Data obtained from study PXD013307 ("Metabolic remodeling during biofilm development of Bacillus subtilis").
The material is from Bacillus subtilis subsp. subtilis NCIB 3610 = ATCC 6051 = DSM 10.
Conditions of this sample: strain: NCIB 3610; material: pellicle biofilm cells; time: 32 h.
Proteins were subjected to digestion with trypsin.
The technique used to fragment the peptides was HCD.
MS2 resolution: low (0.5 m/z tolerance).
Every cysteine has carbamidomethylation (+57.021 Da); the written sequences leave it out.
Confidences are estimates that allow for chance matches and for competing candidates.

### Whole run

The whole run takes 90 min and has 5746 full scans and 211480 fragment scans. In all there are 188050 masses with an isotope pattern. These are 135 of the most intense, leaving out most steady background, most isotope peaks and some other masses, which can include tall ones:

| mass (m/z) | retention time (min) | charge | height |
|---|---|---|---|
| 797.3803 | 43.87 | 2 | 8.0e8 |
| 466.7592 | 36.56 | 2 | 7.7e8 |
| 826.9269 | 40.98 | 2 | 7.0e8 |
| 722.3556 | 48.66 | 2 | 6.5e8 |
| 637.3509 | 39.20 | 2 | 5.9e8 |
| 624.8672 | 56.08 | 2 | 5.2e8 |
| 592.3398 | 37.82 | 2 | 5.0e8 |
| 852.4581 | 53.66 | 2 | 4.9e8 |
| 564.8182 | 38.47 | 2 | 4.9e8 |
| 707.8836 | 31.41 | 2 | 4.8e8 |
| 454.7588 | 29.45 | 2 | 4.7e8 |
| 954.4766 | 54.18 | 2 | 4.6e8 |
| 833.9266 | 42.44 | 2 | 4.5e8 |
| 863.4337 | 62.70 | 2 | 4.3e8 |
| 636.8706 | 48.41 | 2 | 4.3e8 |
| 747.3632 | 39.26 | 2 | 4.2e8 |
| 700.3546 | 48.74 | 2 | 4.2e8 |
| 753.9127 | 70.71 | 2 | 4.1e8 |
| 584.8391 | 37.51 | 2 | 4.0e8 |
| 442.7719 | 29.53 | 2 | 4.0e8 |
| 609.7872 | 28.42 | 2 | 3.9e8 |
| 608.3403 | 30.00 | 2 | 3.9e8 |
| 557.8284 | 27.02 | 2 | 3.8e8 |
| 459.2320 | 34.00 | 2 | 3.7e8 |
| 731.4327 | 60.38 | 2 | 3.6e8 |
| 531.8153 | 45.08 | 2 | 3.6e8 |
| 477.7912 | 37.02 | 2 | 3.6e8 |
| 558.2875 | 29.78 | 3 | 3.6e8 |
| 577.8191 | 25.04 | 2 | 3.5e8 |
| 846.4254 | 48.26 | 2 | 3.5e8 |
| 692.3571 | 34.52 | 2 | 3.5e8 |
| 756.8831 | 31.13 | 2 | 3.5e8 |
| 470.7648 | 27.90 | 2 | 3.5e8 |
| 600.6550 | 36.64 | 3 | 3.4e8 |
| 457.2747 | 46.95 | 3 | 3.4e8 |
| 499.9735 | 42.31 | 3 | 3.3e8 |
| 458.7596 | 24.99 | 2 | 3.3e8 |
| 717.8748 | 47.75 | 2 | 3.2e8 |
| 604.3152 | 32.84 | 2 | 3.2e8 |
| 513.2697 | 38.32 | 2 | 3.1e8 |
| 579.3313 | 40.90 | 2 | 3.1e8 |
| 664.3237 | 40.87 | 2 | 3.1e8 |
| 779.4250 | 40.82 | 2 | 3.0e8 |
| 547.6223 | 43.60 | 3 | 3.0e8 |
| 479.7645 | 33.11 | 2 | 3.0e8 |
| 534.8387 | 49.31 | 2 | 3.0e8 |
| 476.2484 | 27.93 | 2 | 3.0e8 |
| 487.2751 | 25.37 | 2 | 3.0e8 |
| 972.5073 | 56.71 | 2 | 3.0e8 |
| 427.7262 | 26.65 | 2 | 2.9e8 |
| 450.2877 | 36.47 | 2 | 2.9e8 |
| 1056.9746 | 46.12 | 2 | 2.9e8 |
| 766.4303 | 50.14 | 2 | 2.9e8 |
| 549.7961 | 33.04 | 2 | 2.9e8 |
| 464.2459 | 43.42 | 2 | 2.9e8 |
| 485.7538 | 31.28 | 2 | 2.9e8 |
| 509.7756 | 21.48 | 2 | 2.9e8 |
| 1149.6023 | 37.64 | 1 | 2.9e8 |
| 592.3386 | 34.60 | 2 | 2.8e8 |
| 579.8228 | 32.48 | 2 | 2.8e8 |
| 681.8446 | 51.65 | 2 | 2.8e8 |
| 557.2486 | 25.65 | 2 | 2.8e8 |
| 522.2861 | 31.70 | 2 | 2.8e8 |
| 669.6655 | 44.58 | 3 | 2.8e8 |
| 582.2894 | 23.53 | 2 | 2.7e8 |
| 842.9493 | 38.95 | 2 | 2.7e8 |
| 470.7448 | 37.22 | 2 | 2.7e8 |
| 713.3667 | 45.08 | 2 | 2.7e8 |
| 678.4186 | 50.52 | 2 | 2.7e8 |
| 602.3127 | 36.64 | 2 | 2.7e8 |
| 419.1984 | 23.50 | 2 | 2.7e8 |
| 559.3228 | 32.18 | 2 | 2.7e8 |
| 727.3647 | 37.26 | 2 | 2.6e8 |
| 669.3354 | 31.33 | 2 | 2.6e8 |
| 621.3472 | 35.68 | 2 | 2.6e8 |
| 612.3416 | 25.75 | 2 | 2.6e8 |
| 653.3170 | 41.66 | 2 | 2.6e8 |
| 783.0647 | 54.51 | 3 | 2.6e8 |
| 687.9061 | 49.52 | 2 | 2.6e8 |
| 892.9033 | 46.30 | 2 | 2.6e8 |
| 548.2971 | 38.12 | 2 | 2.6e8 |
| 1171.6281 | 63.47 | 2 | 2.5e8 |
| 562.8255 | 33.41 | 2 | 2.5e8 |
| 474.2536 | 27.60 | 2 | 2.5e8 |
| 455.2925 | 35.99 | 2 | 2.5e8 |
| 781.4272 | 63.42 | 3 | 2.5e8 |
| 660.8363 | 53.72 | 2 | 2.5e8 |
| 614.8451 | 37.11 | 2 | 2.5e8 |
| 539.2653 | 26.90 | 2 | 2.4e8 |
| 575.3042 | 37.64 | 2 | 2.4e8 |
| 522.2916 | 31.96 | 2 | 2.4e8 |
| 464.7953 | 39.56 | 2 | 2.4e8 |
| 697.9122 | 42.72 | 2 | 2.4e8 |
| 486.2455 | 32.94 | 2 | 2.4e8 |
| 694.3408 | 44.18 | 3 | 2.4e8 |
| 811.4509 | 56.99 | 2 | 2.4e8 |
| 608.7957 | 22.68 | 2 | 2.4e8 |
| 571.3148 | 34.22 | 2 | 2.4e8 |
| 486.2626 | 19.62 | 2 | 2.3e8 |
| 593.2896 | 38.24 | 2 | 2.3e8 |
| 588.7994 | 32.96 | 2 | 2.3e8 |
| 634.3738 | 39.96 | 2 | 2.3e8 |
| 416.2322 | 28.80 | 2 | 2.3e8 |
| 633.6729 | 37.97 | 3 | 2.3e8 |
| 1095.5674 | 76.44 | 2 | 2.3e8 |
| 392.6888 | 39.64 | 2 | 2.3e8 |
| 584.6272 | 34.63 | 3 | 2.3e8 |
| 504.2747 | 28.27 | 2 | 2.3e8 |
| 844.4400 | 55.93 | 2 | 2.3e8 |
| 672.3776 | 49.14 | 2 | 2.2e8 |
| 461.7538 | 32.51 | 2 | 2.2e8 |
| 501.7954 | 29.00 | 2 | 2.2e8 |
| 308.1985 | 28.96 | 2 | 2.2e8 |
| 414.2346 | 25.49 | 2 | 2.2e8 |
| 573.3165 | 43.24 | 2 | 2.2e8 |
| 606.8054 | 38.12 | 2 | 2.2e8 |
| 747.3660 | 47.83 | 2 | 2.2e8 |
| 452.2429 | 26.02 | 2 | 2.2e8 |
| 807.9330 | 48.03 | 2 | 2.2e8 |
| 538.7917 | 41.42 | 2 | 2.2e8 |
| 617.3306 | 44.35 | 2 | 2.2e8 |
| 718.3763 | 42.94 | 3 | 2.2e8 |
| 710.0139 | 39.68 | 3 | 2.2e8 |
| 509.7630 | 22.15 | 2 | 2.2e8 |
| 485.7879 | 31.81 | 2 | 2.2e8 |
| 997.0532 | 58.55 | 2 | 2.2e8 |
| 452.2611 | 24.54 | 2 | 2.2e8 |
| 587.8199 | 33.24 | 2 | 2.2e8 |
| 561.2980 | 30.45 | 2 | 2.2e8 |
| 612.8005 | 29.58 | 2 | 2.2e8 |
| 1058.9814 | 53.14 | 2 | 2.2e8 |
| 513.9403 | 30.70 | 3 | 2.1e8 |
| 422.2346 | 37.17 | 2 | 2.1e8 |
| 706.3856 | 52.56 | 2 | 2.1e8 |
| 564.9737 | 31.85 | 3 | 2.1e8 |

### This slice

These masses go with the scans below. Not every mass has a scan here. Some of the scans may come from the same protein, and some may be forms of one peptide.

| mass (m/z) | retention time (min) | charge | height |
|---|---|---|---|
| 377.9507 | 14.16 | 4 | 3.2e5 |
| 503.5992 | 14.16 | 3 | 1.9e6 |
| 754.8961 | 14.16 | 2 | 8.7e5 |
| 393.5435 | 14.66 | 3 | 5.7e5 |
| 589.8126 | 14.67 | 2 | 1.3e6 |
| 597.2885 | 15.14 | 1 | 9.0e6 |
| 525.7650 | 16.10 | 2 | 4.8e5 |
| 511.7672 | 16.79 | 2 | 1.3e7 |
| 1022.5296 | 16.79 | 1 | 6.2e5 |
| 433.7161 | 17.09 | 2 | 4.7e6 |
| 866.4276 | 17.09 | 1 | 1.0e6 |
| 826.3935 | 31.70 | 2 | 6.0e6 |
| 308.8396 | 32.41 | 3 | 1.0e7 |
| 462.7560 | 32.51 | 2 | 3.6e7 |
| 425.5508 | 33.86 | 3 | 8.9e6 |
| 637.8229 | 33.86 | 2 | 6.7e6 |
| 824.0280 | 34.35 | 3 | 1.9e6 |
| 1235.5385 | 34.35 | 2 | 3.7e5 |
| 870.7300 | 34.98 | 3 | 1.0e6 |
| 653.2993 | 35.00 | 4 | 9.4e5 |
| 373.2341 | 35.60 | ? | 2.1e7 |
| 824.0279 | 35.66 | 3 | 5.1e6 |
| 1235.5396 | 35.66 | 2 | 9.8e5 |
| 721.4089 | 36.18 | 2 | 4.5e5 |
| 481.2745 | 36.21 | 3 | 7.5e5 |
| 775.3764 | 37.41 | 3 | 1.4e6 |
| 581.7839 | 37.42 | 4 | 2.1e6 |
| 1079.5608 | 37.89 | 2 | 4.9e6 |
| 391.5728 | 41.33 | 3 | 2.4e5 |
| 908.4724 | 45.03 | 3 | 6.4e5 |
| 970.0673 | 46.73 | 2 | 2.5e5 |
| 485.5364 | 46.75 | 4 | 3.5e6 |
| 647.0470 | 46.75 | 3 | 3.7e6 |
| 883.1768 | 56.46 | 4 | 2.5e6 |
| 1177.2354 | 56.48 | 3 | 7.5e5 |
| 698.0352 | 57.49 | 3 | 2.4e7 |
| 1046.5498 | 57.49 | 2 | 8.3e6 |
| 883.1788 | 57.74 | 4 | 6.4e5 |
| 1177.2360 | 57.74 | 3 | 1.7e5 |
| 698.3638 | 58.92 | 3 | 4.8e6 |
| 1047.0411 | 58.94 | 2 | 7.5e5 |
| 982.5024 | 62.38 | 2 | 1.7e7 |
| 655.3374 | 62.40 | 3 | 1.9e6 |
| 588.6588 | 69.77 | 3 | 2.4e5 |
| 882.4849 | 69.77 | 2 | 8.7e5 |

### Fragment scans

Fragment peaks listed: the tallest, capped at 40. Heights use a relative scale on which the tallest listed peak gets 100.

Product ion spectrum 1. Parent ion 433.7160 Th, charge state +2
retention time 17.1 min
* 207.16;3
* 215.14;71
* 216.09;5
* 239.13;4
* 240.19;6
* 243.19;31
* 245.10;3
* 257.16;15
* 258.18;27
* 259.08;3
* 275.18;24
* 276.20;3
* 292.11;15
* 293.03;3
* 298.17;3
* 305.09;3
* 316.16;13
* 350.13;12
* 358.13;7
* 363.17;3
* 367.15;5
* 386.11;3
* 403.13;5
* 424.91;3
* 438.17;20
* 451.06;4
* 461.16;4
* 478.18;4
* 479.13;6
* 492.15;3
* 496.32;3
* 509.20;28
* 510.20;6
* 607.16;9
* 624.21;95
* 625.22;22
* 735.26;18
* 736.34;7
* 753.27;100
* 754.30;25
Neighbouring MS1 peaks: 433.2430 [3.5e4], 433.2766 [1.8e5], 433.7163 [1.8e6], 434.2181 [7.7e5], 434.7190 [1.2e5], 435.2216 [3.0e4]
Proposed peptide: IEDAYQK (99%)
Peak identities: y6 = 753.27, y5 = 624.21, a2 = 215.14, b2 = 243.19, y4 = 509.20, y2-NH3 = 258.18, y6 isotope = 754.30, y2 = 275.18, y5 isotope = 625.22, y3 = 438.17, y6-H2O = 735.26, y2-H2O = 257.16, y5-NH3 = 607.16, b3 = 358.13, y4 isotope = 510.20, y4-NH3 = 492.15

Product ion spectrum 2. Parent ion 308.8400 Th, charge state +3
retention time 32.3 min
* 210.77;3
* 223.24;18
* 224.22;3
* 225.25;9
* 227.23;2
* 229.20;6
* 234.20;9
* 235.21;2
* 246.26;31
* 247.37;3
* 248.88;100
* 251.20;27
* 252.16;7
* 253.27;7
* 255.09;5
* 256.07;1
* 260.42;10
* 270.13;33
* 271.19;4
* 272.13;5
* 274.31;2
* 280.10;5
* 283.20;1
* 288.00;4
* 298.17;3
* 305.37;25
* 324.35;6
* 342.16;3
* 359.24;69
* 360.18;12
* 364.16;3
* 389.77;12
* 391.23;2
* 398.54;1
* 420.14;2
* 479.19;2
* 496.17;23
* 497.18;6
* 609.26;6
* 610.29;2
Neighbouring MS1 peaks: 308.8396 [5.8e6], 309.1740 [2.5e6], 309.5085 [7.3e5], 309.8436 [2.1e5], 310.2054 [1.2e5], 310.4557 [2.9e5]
Proposed peptide: EWLHIAR (98%)
Peak identities: y4^2 = 248.88, y3 = 359.24, y2 = 246.26, y5^2 = 305.37, y4 = 496.17, y3 isotope = 360.18, y4 isotope = 497.18, y5 = 609.26, a2 = 288.00, y3-NH3 = 342.16, y5 isotope = 610.29

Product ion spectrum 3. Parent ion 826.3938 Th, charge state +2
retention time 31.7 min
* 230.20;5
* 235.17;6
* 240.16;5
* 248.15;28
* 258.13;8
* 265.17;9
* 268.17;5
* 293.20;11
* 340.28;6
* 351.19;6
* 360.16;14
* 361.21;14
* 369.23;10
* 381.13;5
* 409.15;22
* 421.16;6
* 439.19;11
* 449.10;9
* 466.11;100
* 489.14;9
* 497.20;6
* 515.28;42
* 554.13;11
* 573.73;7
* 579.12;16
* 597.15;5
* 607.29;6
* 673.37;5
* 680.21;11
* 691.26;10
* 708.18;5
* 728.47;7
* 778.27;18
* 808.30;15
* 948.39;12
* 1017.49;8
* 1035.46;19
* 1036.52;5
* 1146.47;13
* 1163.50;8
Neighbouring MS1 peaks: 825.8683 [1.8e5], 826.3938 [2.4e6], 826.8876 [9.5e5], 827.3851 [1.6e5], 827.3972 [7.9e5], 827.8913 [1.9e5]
Proposed peptide: PVYEQSGLSHDYEK (90%)
Peak identities: y8-H2O^2 = 466.11, y9 = 1035.46, y6 = 778.27, b3 = 360.16, y10-NH3 = 1146.47, y8 = 948.39, y3 = 439.19, y4 = 554.13, y5 = 691.26, b4 = 489.14, y2-H2O = 258.13, y10 = 1163.50, y9-H2O = 1017.49, y12^2 = 728.47, y3-H2O = 421.16, b11^2 = 607.29, y5-H2O = 673.37, y9 isotope = 1036.52

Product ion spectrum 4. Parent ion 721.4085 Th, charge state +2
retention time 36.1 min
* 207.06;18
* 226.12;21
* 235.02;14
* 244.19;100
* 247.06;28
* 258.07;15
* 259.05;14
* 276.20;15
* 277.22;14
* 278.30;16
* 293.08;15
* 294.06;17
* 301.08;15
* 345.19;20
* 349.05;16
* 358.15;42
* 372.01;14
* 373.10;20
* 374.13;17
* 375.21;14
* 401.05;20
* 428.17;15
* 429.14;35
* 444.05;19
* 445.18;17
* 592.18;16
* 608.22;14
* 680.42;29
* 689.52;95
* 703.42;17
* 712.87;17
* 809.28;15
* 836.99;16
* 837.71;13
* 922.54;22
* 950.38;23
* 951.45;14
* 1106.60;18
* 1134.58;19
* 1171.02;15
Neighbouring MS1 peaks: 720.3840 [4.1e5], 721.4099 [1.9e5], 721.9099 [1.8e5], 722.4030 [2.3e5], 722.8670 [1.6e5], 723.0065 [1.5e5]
Proposed peptide: EEIRPLVIM(ox)TPK (98%)
Peak identities: y2 = 244.19, b8 = 950.38, a8 = 922.54, y2-H2O = 226.12, y3 = 345.19, b5-NH3 = 608.22, b3 = 372.01, b8 isotope = 951.45

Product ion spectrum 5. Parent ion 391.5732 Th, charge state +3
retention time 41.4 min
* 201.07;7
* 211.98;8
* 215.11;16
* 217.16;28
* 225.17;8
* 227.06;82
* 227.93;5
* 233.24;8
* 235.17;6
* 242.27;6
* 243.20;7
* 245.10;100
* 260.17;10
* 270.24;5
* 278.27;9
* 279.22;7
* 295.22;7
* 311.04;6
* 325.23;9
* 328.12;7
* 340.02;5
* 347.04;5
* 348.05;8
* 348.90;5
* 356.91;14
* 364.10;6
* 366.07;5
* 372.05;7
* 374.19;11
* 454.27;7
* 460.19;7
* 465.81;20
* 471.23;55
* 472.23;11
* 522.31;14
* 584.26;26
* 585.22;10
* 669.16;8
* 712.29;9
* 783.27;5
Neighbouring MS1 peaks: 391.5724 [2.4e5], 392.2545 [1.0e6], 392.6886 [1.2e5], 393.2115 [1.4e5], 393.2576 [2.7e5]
Proposed peptide: ELFAKLPNLK (99%)
Peak identities: y4 = 471.23, y5 = 584.26, y8^2 = 465.81, a2 = 215.11, y6^2 = 356.91, y9^2 = 522.31, y4 isotope = 472.23, y3 = 374.19, y5 isotope = 585.22, y2 = 260.17, y6 = 712.29, b2-H2O = 225.17, y4-NH3 = 454.27, b3-H2O = 372.05, b5^2 = 295.22

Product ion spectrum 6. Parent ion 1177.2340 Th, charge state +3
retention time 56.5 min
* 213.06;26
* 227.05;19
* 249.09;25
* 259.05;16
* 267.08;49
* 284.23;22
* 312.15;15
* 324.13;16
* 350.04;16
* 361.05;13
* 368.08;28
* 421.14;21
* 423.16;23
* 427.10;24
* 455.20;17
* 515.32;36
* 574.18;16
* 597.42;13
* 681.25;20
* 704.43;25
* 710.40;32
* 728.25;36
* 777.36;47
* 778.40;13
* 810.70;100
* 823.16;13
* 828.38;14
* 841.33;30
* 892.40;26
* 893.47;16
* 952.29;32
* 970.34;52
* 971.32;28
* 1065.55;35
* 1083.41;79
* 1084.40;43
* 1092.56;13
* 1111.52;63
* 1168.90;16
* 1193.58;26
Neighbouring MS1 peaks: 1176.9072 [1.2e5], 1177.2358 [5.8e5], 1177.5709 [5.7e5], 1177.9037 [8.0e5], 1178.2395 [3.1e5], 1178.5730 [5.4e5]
Proposed peptide: EHTACEIELPEPVSNGFPDVDTSIDFDVLRK (90%)
Peak identities: b9 = 1083.41, b20^2 or y20^2 = 1111.52, b8 = 970.34, b2 = 267.08, y6 = 777.36, b9 isotope = 1084.40, y4 = 515.32, b6 = 728.25, b8-H2O = 952.29, b7 = 841.33, b8 isotope = 971.32, b3 = 368.08, y10 = 1193.58, y7 = 892.40, y12^2 = 704.43, b2-H2O = 249.09, b4-H2O or b7^2 = 421.14, b3-H2O = 350.04, y7 isotope = 893.47, b21^2 = 1168.90, y6 isotope = 778.40, y10^2 = 597.42, y9 = 1092.56

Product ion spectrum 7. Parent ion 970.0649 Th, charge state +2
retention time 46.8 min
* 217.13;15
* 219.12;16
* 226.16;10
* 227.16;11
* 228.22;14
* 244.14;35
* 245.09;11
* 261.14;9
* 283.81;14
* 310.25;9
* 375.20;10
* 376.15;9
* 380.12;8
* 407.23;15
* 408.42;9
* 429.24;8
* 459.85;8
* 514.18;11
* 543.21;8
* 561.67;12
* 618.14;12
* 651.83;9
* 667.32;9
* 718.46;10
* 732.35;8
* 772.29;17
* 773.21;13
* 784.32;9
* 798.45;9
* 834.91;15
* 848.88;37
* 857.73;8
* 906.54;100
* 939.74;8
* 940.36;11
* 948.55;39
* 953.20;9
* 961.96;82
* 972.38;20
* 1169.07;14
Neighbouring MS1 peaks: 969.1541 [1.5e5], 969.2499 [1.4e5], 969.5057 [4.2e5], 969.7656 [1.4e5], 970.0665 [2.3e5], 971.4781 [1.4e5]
Proposed peptide: MLLREEIRPLVIMTPK (90%)
Peak identities: precursor-NH3^2 = 961.96, b14^2 = 848.88, y2 = 244.14, b6 = 772.29, a2 = 217.13, b4 = 514.18, b2-H2O or y2-NH3 = 227.16, y2-H2O = 226.16, y7-NH3 = 784.32

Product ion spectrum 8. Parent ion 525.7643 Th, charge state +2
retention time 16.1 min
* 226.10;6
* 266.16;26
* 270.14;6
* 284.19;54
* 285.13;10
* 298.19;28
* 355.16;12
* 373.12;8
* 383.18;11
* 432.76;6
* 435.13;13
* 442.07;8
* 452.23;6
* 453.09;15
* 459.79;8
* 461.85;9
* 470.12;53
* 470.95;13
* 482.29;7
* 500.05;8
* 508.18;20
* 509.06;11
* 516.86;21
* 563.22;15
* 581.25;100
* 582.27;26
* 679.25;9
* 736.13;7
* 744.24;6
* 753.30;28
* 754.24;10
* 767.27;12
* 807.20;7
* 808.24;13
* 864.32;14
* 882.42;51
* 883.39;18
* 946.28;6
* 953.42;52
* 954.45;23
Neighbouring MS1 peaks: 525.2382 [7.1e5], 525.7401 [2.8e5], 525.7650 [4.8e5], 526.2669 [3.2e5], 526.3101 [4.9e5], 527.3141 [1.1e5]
Proposed peptide: PAEGDPTVHK (99%)
Peak identities: y5 = 581.25, y2 = 284.19, b5 = 470.12, y9 = 953.42, y8 = 882.42, y7 = 753.30, b3 = 298.19, y2-H2O = 266.16, y5 isotope = 582.27, y9 isotope = 954.45, precursor-H2O^2 = 516.86, y8 isotope = 883.39, y5-H2O = 563.22, y8-H2O = 864.32, b5 isotope = 470.95, b8 = 767.27, b4 = 355.16, y3 = 383.18, y7 isotope = 754.24, y6-NH3 = 679.25, a3 = 270.14, y8-H2O^2 = 432.76, b5-H2O = 452.23

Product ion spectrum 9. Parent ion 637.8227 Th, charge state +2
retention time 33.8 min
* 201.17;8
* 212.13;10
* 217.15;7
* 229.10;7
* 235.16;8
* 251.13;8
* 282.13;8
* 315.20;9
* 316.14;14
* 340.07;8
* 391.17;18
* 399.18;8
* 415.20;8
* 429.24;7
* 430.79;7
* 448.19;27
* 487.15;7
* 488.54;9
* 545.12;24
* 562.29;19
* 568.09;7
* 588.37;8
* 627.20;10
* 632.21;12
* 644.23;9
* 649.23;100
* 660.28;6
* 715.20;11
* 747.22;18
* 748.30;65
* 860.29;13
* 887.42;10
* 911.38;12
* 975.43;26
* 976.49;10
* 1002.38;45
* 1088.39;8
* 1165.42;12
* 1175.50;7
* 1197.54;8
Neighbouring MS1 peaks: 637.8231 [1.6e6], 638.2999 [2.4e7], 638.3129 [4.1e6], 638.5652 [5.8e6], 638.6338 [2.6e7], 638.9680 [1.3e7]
Proposed peptide: VSIDISDHFNK (99%)
Peak identities: y8 = 975.43, y4 = 545.12, y6 = 747.22, y3-NH3 = 391.17, y7 = 860.29, y8 isotope = 976.49, y8^2 = 488.54, b4 = 415.20, y10^2 = 588.37, b3-H2O = 282.13, y9 = 1088.39, y7^2 = 430.79, y10 = 1175.50, y5 = 660.28

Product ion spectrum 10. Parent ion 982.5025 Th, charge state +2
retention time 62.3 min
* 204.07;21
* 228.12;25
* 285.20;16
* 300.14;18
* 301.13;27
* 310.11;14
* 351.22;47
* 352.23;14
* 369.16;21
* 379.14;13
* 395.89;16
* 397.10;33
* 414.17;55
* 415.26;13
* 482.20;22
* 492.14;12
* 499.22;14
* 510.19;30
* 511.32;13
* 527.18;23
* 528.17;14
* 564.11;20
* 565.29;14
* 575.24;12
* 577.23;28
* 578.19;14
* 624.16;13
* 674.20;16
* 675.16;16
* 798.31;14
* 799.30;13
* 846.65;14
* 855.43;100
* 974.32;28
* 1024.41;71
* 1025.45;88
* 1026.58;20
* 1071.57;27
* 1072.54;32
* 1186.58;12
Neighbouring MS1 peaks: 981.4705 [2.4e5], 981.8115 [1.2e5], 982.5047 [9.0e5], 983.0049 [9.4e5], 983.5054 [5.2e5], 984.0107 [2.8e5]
Proposed peptide: LNGELINWPESFNVFGK (99%)
Peak identities: y9 = 1024.41, b4 = 414.17, y3 = 351.22, b4-NH3 = 397.10, b5-NH3 = 510.19, b2 = 228.12, b5 = 527.18, y2 = 204.07, y5 = 564.11, b3 = 285.20, y3 isotope = 352.23, y7 = 798.31, a5 = 499.22, b4 isotope = 415.26, b5-NH3 isotope = 511.32

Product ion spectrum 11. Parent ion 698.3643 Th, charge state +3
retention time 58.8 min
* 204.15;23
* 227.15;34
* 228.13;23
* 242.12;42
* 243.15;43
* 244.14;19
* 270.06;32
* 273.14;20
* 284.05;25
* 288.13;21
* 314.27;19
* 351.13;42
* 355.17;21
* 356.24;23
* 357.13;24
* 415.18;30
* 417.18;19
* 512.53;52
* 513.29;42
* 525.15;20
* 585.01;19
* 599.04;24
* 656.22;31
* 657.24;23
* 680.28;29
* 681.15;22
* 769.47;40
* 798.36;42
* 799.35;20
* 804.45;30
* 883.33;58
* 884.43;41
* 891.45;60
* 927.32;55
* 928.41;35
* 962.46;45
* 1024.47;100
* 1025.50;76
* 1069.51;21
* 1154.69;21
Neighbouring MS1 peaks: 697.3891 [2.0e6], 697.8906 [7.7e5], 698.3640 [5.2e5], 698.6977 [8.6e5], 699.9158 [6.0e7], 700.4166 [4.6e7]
Relative to scan 10, this peptide measures about 129.08 Da heavier. Shared peaks include that scan's y2, y3, y7 and y9. Shifted by that mass: that scan's b2 to 357.13 (b3 here), b5 to 656.22 (b6 here).
Proposed peptide: KLN(deam)GELINWPESFNVFGK (95%)
Peak identities: y9 = 1024.47, y9 isotope = 1025.50, b8 = 883.33, y8 = 927.32, y9^2 = 512.53, y7 = 798.36, y3 = 351.13, b2 = 242.12, b8 isotope = 884.43, b7 = 769.47, y8 isotope = 928.41, b6 = 656.22, b3 = 357.13, y6^2 = 356.24, y2 = 204.15, b9 = 1069.51, b5-H2O = 525.15, y7 isotope = 799.35

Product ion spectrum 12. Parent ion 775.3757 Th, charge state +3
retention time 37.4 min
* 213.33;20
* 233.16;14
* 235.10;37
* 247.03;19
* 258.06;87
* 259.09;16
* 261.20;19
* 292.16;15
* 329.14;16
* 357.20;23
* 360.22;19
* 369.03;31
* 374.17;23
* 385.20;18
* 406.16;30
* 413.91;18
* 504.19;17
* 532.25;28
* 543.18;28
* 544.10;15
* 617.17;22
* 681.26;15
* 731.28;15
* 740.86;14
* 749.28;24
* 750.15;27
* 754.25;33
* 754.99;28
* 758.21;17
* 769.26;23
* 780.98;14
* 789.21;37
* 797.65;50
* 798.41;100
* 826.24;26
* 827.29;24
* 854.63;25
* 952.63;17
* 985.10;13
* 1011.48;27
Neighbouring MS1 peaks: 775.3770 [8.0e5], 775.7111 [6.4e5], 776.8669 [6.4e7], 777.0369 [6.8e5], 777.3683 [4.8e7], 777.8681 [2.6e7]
Proposed peptide: SGLVM(ox)LLPHGYEGQGPEHSSGR (99%)
Peak identities: b3 = 258.06, y15^2 = 797.65, y4 = 406.16, y5 = 543.18, y10 = 1011.48, b14^2 = 750.15, y8 = 826.24, y16^2 = 854.63, y14^2 = 749.28, y7 = 769.26, b4 = 357.20, b6 = 617.17, y7^2 = 385.20, y8^2 = 413.91, b5 = 504.19, a4 = 329.14, y13^2 = 681.26

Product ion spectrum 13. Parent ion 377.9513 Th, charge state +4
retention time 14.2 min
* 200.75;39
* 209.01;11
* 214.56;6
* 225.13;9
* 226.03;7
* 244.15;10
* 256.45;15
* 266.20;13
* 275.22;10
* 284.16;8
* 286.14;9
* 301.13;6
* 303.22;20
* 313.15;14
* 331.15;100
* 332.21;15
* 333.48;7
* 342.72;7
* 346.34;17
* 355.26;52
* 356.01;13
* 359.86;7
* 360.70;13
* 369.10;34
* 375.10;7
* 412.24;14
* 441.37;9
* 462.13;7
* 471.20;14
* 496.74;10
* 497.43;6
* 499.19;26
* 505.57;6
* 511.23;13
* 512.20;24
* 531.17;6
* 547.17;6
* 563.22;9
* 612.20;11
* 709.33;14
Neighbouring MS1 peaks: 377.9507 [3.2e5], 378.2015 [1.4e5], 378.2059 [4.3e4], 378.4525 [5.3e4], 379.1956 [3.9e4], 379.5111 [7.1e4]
Proposed peptide: RSSPAEGDPTVHKK (99%)
Peak identities: b3 = 331.15, y6^2 or y10-H2O^3 = 355.26, b5 = 499.19, a3 = 303.22, y6 = 709.33, a5 = 471.20, y3 = 412.24, b3-H2O = 313.15, y4 = 511.23, y5 = 612.20, y2 = 275.22, b2 = 244.15, y8^2 = 441.37, b4^2 = 214.56

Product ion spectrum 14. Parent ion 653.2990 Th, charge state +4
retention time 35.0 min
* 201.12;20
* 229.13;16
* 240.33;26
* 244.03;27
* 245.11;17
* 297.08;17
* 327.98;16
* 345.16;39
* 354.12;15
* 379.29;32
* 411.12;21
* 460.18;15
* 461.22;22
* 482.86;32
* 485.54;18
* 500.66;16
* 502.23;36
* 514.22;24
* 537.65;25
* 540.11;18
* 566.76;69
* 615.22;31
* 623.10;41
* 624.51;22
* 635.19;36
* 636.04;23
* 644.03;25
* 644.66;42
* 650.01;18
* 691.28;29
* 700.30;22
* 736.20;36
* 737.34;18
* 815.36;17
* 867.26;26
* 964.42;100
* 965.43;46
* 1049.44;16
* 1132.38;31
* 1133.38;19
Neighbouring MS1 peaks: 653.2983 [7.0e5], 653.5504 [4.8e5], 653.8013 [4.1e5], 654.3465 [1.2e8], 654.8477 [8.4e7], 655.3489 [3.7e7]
Proposed peptide: RYGHNEMDEPSTTQPMLYDAVR (99%)
Peak identities: y8 = 964.42, b9^2 = 566.76, y8 isotope = 965.43, y5 = 623.10, y3 = 345.16, y6 = 736.20, b8^2 = 502.23, b6^2 = 379.29, y8^2 = 482.86, b10^2 = 615.22, b9 = 1132.38, y12^2 = 691.28, y7 = 867.26, b4 = 514.22, b12-H2O^2 = 700.30, y6 isotope = 737.34, y18^2 = 1049.44, y4 = 460.18

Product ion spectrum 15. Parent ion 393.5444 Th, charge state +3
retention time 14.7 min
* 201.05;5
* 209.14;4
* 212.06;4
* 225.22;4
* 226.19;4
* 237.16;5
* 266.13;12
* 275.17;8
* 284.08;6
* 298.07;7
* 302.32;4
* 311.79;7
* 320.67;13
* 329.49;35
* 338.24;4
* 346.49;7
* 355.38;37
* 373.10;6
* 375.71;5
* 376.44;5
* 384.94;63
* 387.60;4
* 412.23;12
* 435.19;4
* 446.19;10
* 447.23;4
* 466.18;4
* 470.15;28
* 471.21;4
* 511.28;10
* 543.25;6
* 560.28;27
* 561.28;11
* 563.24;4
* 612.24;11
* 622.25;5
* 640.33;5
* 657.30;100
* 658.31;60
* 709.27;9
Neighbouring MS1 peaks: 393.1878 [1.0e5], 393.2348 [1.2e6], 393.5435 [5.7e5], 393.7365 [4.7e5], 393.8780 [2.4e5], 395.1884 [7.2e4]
Against scan 8, the neutral mass is about 128.10 Da heavier. Shared peaks include scan 8's b3 and b5. Shifted by that mass: scan 8's y2 to 412.23 (y3 here), y3 to 511.28 (y4 here), y5 to 709.27 (y6 here).
Proposed peptide: PAEGDPTVHKK (99%)
Peak identities: y6^2 = 355.38, b5 = 470.15, y3 = 412.23, y5 = 612.24, y4 = 511.28, y6 = 709.27, y2 = 275.17, b3 = 298.07, b6^2 = 284.08, b5 isotope = 471.21

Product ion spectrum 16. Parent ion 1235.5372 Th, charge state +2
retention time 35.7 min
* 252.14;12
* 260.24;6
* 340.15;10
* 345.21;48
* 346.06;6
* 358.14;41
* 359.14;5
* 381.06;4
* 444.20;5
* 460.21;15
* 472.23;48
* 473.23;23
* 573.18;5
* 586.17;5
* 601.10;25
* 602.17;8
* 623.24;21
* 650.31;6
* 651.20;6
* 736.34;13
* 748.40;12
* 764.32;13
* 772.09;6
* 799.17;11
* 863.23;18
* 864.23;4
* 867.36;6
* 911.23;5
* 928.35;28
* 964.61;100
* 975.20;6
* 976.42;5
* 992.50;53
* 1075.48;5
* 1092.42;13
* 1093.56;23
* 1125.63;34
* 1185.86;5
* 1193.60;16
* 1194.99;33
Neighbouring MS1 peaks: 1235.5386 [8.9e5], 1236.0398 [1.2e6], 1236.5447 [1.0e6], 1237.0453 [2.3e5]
Against scan 14, the neutral mass is about 140.11 Da lighter. Recurring here: scan 14's y3, y4, y5, y6, y7 and y8. Shifted by that mass: that scan's b9 to 992.50 (b8 here).
Proposed peptide: YGHNEM(ox)DEPSTTQPMLYDAVR (99%)
Peak identities: y8 = 964.61, b8 = 992.50, y3 = 345.21, b4 = 472.23, b3 = 358.14, y19^2 = 1125.63, b5 = 601.10, y5 = 623.24, b7 = 863.23, y10 = 1193.60, y4 = 460.21, y6 = 736.34, y9 = 1092.42, b6 = 748.40, b3-H2O = 340.15, b5 isotope = 602.17, b8-NH3 = 975.20, y7 = 867.36, a5 = 573.18, b3 isotope = 359.14, y9-NH3 = 1075.48, a4 = 444.20, b7 isotope = 864.23

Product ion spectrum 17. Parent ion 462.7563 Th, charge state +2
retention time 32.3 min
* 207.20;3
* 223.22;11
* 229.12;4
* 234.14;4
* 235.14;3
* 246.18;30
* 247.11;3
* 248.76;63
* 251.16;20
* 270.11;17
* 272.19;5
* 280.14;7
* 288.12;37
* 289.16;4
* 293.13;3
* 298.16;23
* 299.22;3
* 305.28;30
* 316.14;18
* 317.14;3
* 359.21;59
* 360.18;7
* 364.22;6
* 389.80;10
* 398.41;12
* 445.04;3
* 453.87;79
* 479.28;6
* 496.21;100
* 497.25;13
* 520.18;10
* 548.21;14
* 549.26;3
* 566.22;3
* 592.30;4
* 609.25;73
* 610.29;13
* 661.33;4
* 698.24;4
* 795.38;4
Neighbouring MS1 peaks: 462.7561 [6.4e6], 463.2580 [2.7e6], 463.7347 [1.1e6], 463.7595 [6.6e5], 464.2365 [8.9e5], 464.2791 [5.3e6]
Same neutral mass as scan 2, at another charge and at about the same time. The peaks in common include scan 2's y2, y3, y4, y4^2, y5 and y5^2.
Proposed peptide: EWLHIAR (99%)
Peak identities: y4 = 496.21, precursor-H2O^2 = 453.87, y5 = 609.25, y4^2 = 248.76, y3 = 359.21, a2 = 288.12, y5^2 = 305.28, y2 = 246.18, b2-H2O = 298.16, b2 = 316.14, b4-H2O = 548.21, y4 isotope = 497.25, y5 isotope = 610.29, y6^2 = 398.41, y3 isotope = 360.18, y4-NH3 = 479.28, y2-NH3 = 229.12, y6 = 795.38, b5-H2O = 661.33, y5-NH3 = 592.30, b4-H2O isotope = 549.26, b4 = 566.22

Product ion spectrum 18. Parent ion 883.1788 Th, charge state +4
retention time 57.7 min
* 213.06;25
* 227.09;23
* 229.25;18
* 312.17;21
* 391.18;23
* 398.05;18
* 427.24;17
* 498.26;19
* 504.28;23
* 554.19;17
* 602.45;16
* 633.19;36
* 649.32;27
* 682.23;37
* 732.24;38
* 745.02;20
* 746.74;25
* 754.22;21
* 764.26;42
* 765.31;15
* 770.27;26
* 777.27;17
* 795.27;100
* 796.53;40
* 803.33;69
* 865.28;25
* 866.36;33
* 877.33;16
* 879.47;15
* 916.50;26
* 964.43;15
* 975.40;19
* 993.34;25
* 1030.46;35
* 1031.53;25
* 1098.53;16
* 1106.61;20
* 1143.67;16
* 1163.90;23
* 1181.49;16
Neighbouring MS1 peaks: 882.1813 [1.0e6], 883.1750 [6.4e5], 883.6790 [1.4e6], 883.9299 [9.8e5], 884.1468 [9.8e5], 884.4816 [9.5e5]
Proposed peptide: KEHTACEIELPEPVSNGFPDVDTSIDFDVLR (60%) / another sequence or form (40%)
Peak identities: y6 = 764.26, y5 = 649.32, y7 = 877.33, b9 = 1098.53, y8 = 964.43, y6 isotope = 765.31

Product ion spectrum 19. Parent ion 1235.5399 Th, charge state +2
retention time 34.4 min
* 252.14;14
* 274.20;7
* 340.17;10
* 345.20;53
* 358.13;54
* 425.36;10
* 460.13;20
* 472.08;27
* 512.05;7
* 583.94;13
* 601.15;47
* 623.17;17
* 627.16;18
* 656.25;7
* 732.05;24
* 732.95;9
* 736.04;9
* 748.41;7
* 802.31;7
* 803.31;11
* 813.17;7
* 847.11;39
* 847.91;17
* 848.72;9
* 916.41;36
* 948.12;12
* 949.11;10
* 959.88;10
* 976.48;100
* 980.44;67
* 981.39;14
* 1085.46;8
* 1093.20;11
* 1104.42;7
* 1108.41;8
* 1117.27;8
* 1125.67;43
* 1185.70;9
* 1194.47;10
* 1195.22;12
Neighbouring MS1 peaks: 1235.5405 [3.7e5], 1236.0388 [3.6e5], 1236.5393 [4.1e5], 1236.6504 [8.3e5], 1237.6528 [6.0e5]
The same precursor as scan 16. A modification may sit on another residue here, which would move the fragments between the two sites. The peaks in common include scan 16's b3, b4, b5, y3, y4, y5 and y19^2.
Proposed peptide: YGHNEMDEPSTTQPM(ox)LYDAVR (99%)
Peak identities: b8 = 976.48, y8 = 980.44, b3 = 358.13, y3 = 345.20, b5 = 601.15, y19^2 = 1125.67, b7 = 847.11, b4 = 472.08, b6 = 732.05, y4 = 460.13, b7 isotope = 847.91, y5 = 623.17, y8 isotope = 981.39, b5-NH3 = 583.94, a8 = 948.12, y14-H2O^2 = 803.31, b3-H2O = 340.17, b6 isotope = 732.95, y9 = 1108.41, y11^2 = 656.25, y2 = 274.20

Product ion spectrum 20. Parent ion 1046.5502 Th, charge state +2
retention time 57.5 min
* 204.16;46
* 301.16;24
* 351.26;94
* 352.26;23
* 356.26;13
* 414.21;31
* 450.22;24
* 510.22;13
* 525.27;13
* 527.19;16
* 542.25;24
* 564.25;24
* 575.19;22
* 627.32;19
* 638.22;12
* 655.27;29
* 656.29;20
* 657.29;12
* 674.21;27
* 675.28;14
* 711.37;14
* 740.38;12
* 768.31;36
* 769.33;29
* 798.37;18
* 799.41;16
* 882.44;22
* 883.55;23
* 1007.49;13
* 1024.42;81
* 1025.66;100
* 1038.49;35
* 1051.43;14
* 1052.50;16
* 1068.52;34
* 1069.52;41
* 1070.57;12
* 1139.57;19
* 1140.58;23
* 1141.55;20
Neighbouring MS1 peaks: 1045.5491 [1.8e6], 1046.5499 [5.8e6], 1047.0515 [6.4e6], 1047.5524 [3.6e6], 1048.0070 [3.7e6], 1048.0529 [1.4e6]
Against scan 11, the neutral mass is about 0.99 Da lighter. The peaks in common include scan 11's y2, y3, y7 and y9.
Proposed peptide: KLNGELINWPESFNVFGK (99%)
Peak identities: y3 = 351.26, y9 = 1024.42, y2 = 204.16, b7 = 768.31, precursor-NH3^2 = 1038.49, b9 = 1068.52, b6 = 655.27, y4 = 450.22, b5 = 542.25, y5 = 564.25, y3 isotope = 352.26, b8 = 882.44, a6 = 627.32, y7 = 798.37, y6 = 711.37, b9-NH3 = 1051.43, y9-NH3 = 1007.49, b5-NH3 = 525.27, b3 = 356.26, a7 = 740.38, b6-NH3 = 638.22

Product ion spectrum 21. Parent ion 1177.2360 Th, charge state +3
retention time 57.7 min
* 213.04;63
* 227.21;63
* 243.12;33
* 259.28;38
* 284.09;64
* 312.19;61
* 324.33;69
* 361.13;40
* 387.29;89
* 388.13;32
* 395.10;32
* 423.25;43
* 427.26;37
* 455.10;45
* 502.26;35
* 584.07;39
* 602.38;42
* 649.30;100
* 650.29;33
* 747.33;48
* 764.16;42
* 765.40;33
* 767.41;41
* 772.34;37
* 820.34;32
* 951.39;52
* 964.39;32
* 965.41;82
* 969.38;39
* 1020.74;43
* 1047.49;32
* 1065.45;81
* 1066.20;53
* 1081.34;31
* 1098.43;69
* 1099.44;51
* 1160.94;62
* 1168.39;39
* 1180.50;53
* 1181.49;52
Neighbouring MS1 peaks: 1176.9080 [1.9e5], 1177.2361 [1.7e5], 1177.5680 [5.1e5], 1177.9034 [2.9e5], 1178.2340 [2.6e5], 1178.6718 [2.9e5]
Proposed peptide: KEHTACEIELPEPVSNGFPDVDTSIDFDVLR (90%)
Peak identities: y5 = 649.30, y3 = 387.29, y9 = 1065.45, b9 = 1098.43, b5^2 = 284.09, y10 = 1180.50, b8-H2O = 951.39, b9 isotope = 1099.44, b8 = 969.38, y4 = 502.26, y5 isotope = 650.29, b3 = 395.10, y19^2 or y9-H2O = 1047.49, y8 = 964.39, y3 isotope = 388.13

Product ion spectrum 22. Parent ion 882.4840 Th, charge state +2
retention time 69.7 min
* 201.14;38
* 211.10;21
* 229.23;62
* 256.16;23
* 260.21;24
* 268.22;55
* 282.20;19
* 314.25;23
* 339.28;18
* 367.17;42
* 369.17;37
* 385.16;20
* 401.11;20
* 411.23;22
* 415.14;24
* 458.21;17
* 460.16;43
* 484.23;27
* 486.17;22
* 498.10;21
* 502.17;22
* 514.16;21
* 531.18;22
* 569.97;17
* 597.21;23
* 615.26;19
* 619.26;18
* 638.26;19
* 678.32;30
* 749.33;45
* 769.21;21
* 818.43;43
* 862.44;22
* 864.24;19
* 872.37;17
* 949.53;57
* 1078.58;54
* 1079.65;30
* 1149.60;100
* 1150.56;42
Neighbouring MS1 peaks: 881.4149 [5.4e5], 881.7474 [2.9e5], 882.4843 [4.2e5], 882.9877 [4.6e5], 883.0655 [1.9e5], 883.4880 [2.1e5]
Proposed peptide: VEWSLAESLAFASILK (99%)
Peak identities: y11 = 1149.60, b2 = 229.23, y9 = 949.53, y10 = 1078.58, y7 = 749.33, y4 = 460.16, y11 isotope = 1150.56, a2 = 201.14, y6 = 678.32, y10 isotope = 1079.65, b4-H2O = 484.23, y2 = 260.21, b3 = 415.14, b5-H2O = 597.21, y5 = 531.18, y8 = 862.44, b4 = 502.17, b2-H2O = 211.10, b5 = 615.26

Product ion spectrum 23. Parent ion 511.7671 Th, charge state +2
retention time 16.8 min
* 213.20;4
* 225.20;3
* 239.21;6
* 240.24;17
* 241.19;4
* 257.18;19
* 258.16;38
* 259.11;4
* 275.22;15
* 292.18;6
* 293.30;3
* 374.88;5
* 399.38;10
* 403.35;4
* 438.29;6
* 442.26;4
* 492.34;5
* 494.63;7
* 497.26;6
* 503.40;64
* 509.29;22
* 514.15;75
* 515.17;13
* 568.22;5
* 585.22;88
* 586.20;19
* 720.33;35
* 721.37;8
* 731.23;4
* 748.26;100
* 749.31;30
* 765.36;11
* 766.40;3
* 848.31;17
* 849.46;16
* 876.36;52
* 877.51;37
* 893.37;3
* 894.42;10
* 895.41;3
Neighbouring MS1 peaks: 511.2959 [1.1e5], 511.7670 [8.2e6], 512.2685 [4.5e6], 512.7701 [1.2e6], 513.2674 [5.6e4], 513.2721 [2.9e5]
Against scan 1, this peptide measures about 156.10 Da heavier. Shared peaks include that scan's y2, y3 and y4. Moved by the same mass: that scan's b2 to 399.38 (b3 here), b3 to 514.15 (b4 here).
Proposed peptide: RIEDAYQK (99%)
Peak identities: b6 = 748.26, b5 = 585.22, b4 = 514.15, b7 = 876.36, b7 isotope = 877.51, b6 isotope = 749.31, y4 = 509.29, b5 isotope = 586.20, y2-H2O = 257.18, y7-H2O or a7 = 848.31, y2 = 275.22, b4 isotope = 515.17, b3 = 399.38, b4-NH3 = 497.26, y3 = 438.29, y4-NH3 = 492.34, b5-NH3 = 568.22, b6-NH3 = 731.23

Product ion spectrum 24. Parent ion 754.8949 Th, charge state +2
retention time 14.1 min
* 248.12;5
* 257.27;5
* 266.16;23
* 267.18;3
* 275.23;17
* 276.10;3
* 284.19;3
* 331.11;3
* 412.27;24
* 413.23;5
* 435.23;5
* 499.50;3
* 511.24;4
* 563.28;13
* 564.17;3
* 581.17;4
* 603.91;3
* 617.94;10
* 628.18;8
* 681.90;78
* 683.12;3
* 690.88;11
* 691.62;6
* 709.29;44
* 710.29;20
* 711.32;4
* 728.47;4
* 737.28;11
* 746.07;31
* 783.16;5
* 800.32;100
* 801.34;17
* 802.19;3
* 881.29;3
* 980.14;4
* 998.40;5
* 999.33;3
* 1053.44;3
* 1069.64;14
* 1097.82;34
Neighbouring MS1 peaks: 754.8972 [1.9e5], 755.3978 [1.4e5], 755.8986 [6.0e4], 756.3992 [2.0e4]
Same neutral mass as scan 13, at another charge and at about the same time. Shared peaks include that scan's b3, y2, y3, y4 and y6.
Proposed peptide: RSSPAEGDPTVHKK (99%)
Peak identities: b8 = 800.32, b13^2 = 681.90, y6 = 709.29, precursor-H2O^2 = 746.07, y3 = 412.27, y6 isotope = 710.29, y2 = 275.23, b8 isotope = 801.34, a11 = 1069.64, b12^2 = 617.94, b6 = 628.18, y2-H2O = 257.27, y3 isotope = 413.23, b10 = 998.40, b8-NH3 = 783.16, y4 = 511.24, b10 isotope = 999.33, b3 = 331.11, y8 = 881.29

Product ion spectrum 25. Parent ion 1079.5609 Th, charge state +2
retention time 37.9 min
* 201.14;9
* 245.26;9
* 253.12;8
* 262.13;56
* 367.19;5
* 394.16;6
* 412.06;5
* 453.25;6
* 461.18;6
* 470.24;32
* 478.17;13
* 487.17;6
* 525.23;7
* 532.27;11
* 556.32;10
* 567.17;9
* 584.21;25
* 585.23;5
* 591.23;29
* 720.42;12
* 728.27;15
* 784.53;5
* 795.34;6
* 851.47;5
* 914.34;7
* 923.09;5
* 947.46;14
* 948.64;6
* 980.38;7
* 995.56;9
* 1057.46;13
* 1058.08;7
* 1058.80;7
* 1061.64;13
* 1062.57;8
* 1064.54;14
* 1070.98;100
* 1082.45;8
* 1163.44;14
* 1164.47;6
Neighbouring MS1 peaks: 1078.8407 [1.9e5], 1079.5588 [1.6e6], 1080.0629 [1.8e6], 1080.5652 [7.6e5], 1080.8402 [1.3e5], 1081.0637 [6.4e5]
Proposed peptide: SLLRNPNTVSEVQELSESR (99%)
Peak identities: precursor-H2O^2 = 1070.98, y2 = 262.13, b4 = 470.24, y5 = 591.23, b5 = 584.21, y10 = 1163.44, y8 = 947.46, b10-H2O = 1064.54, y4 = 478.17, y6 = 720.42, a5 = 556.32, b5-NH3 = 567.17, b2 = 201.14, b9 = 995.56, b10 = 1082.45, y10 isotope = 1164.47, y8 isotope = 948.64, b4-NH3 = 453.25, b7 = 795.34, y4-NH3 = 461.18, b5 isotope = 585.23, y16^2 = 923.09, b14^2 = 784.53

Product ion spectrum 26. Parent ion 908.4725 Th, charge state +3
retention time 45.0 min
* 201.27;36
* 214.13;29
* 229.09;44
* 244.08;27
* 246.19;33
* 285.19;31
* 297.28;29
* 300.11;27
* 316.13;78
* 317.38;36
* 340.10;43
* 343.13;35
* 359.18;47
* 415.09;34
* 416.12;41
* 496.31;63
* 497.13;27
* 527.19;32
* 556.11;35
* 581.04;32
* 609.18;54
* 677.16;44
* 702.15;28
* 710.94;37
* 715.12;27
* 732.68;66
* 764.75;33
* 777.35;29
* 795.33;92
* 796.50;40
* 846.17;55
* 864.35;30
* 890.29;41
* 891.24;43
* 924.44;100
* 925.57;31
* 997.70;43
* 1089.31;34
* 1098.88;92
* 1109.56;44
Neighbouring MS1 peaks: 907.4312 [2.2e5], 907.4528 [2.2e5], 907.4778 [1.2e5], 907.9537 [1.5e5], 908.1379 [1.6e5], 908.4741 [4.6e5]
Proposed peptide: VSIDISDHFNKLEDGKEWLHIAR as its M+1 isotope (95%)
Peak identities: y7 = 924.44, y6 = 795.33, y18^3 = 732.68, y4 = 496.31, y21^3 or y14-H2O^2 = 846.17, y5 = 609.18, y3 = 359.18, y9 = 1109.56, y11^2 = 677.16, y6 isotope = 796.50, b4 = 415.09, y2 = 246.19, y7 isotope = 925.57, y6-H2O = 777.35, b3 = 300.11, y4 isotope = 497.13

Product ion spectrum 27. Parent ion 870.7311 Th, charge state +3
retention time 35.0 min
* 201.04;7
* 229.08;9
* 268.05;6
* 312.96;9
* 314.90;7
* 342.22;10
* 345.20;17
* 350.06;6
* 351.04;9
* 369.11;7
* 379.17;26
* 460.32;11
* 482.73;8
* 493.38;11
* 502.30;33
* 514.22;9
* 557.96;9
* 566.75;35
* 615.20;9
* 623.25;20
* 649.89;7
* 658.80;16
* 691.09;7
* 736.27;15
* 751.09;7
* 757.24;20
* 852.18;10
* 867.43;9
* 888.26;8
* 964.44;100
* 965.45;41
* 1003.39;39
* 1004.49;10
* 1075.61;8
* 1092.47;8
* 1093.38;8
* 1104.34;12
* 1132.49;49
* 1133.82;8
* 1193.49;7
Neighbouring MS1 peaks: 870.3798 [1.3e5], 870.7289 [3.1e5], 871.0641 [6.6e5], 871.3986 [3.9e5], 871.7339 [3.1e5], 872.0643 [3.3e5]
The same neutral mass as scan 14, at another charge and at about the same time. Recurring here: scan 14's b10^2, y3, y4, y5, y6, y7, y8 and y8^2.
Proposed peptide: RYGHNEMDEPSTTQPMLYDAVR (99%)
Peak identities: y8 = 964.44, b9 = 1132.49, y8 isotope = 965.45, b8 = 1003.39, b9^2 = 566.75, b8^2 = 502.30, b6^2 = 379.17, y5 = 623.25, b6 = 757.24, y3 = 345.20, b11^2 = 658.80, y6 = 736.27, a9 = 1104.34, y4 = 460.32, b8 isotope = 1004.49, y7 = 867.43, b10^2 = 615.20, b4 = 514.22, y8^2 = 482.73, y9 = 1092.47, b7 = 888.26, b11-H2O^2 = 649.89, b5^2 = 314.90, y10 = 1193.49

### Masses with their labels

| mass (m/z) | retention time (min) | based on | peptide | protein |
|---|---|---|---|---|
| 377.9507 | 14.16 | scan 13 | RSSPAEGDPTVHKK | odhA |
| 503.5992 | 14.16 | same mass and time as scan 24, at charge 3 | RSSPAEGDPTVHKK | odhA |
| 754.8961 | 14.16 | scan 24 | RSSPAEGDPTVHKK | odhA |
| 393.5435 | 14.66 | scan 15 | PAEGDPTVHKK | odhA |
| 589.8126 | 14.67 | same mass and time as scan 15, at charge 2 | PAEGDPTVHKK | odhA |
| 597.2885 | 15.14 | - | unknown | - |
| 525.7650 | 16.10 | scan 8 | PAEGDPTVHK | odhA |
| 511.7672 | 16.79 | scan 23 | RIEDAYQK | odhA |
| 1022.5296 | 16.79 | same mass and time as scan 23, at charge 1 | RIEDAYQK | odhA |
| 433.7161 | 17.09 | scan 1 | IEDAYQK | odhA |
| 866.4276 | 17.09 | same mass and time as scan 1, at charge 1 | IEDAYQK | odhA |
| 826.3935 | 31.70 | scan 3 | PVYEQSGLSHDYEK | odhA |
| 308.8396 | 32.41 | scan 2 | EWLHIAR | odhA |
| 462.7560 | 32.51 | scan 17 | EWLHIAR | odhA |
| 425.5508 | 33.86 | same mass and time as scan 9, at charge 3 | VSIDISDHFNK | odhA |
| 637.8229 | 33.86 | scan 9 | VSIDISDHFNK | odhA |
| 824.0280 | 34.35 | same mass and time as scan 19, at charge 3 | YGHNEMDEPSTTQPM(ox)LYDAVR | odhA |
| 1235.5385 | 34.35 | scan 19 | YGHNEMDEPSTTQPM(ox)LYDAVR | odhA |
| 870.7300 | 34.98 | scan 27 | RYGHNEMDEPSTTQPMLYDAVR | odhA |
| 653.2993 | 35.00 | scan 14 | RYGHNEMDEPSTTQPMLYDAVR | odhA |
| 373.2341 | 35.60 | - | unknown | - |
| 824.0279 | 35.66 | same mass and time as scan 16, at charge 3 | YGHNEM(ox)DEPSTTQPMLYDAVR | odhA |
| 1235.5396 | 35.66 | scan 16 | YGHNEM(ox)DEPSTTQPMLYDAVR | odhA |
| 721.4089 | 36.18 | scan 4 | EEIRPLVIM(ox)TPK | odhA |
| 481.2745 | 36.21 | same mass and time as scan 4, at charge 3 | EEIRPLVIM(ox)TPK | odhA |
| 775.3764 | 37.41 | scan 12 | SGLVM(ox)LLPHGYEGQGPEHSSGR | odhA |
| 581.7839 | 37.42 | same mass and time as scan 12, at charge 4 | SGLVM(ox)LLPHGYEGQGPEHSSGR | odhA |
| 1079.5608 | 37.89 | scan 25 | SLLRNPNTVSEVQELSESR | odhA |
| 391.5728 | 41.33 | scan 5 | ELFAKLPNLK | odhA |
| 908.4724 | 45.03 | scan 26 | VSIDISDHFNKLEDGKEWLHIAR as its M+1 isotope | odhA |
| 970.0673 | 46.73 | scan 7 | MLLREEIRPLVIMTPK | odhA |
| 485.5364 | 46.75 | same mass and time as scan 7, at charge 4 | MLLREEIRPLVIMTPK | odhA |
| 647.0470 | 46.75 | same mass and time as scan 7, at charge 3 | MLLREEIRPLVIMTPK | odhA |
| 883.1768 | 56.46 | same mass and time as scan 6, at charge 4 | EHTACEIELPEPVSNGFPDVDTSIDFDVLRK | odhA |
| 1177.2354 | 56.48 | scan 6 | EHTACEIELPEPVSNGFPDVDTSIDFDVLRK | odhA |
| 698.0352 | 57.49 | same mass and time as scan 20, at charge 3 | KLNGELINWPESFNVFGK | odhA |
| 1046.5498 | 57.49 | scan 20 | KLNGELINWPESFNVFGK | odhA |
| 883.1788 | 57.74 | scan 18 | KEHTACEIELPEPVSNGFPDVDTSIDFDVLR (uncertain) | odhA, if the peptide is right |
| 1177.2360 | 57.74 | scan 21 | KEHTACEIELPEPVSNGFPDVDTSIDFDVLR | odhA |
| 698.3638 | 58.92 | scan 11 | KLN(deam)GELINWPESFNVFGK | odhA |
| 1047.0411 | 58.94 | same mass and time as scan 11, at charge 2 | KLN(deam)GELINWPESFNVFGK | odhA |
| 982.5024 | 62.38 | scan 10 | LNGELINWPESFNVFGK | odhA |
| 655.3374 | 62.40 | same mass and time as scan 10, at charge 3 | LNGELINWPESFNVFGK | odhA |
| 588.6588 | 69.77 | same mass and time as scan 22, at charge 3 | VEWSLAESLAFASILK | odhA |
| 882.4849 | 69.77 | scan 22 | VEWSLAESLAFASILK | odhA |

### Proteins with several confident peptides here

- Scans 1, 2, 3, 4, 5, 6, 7, 8, 9, 10, 11, 12, 13, 14, 15, 16, 17, 19, 20, 21, 22, 23, 24, 25, 26 and 27: 21 peptides of 2-oxoglutarate dehydrogenase E1 component (odhA, P23129). These scans cover residues 462-483, 517-524, 529-577, 595-610, 716-737, 771-805, 808-821, 832-854, 868-877 and 917-930 of its 944 residues. Scan 18 may belong here too.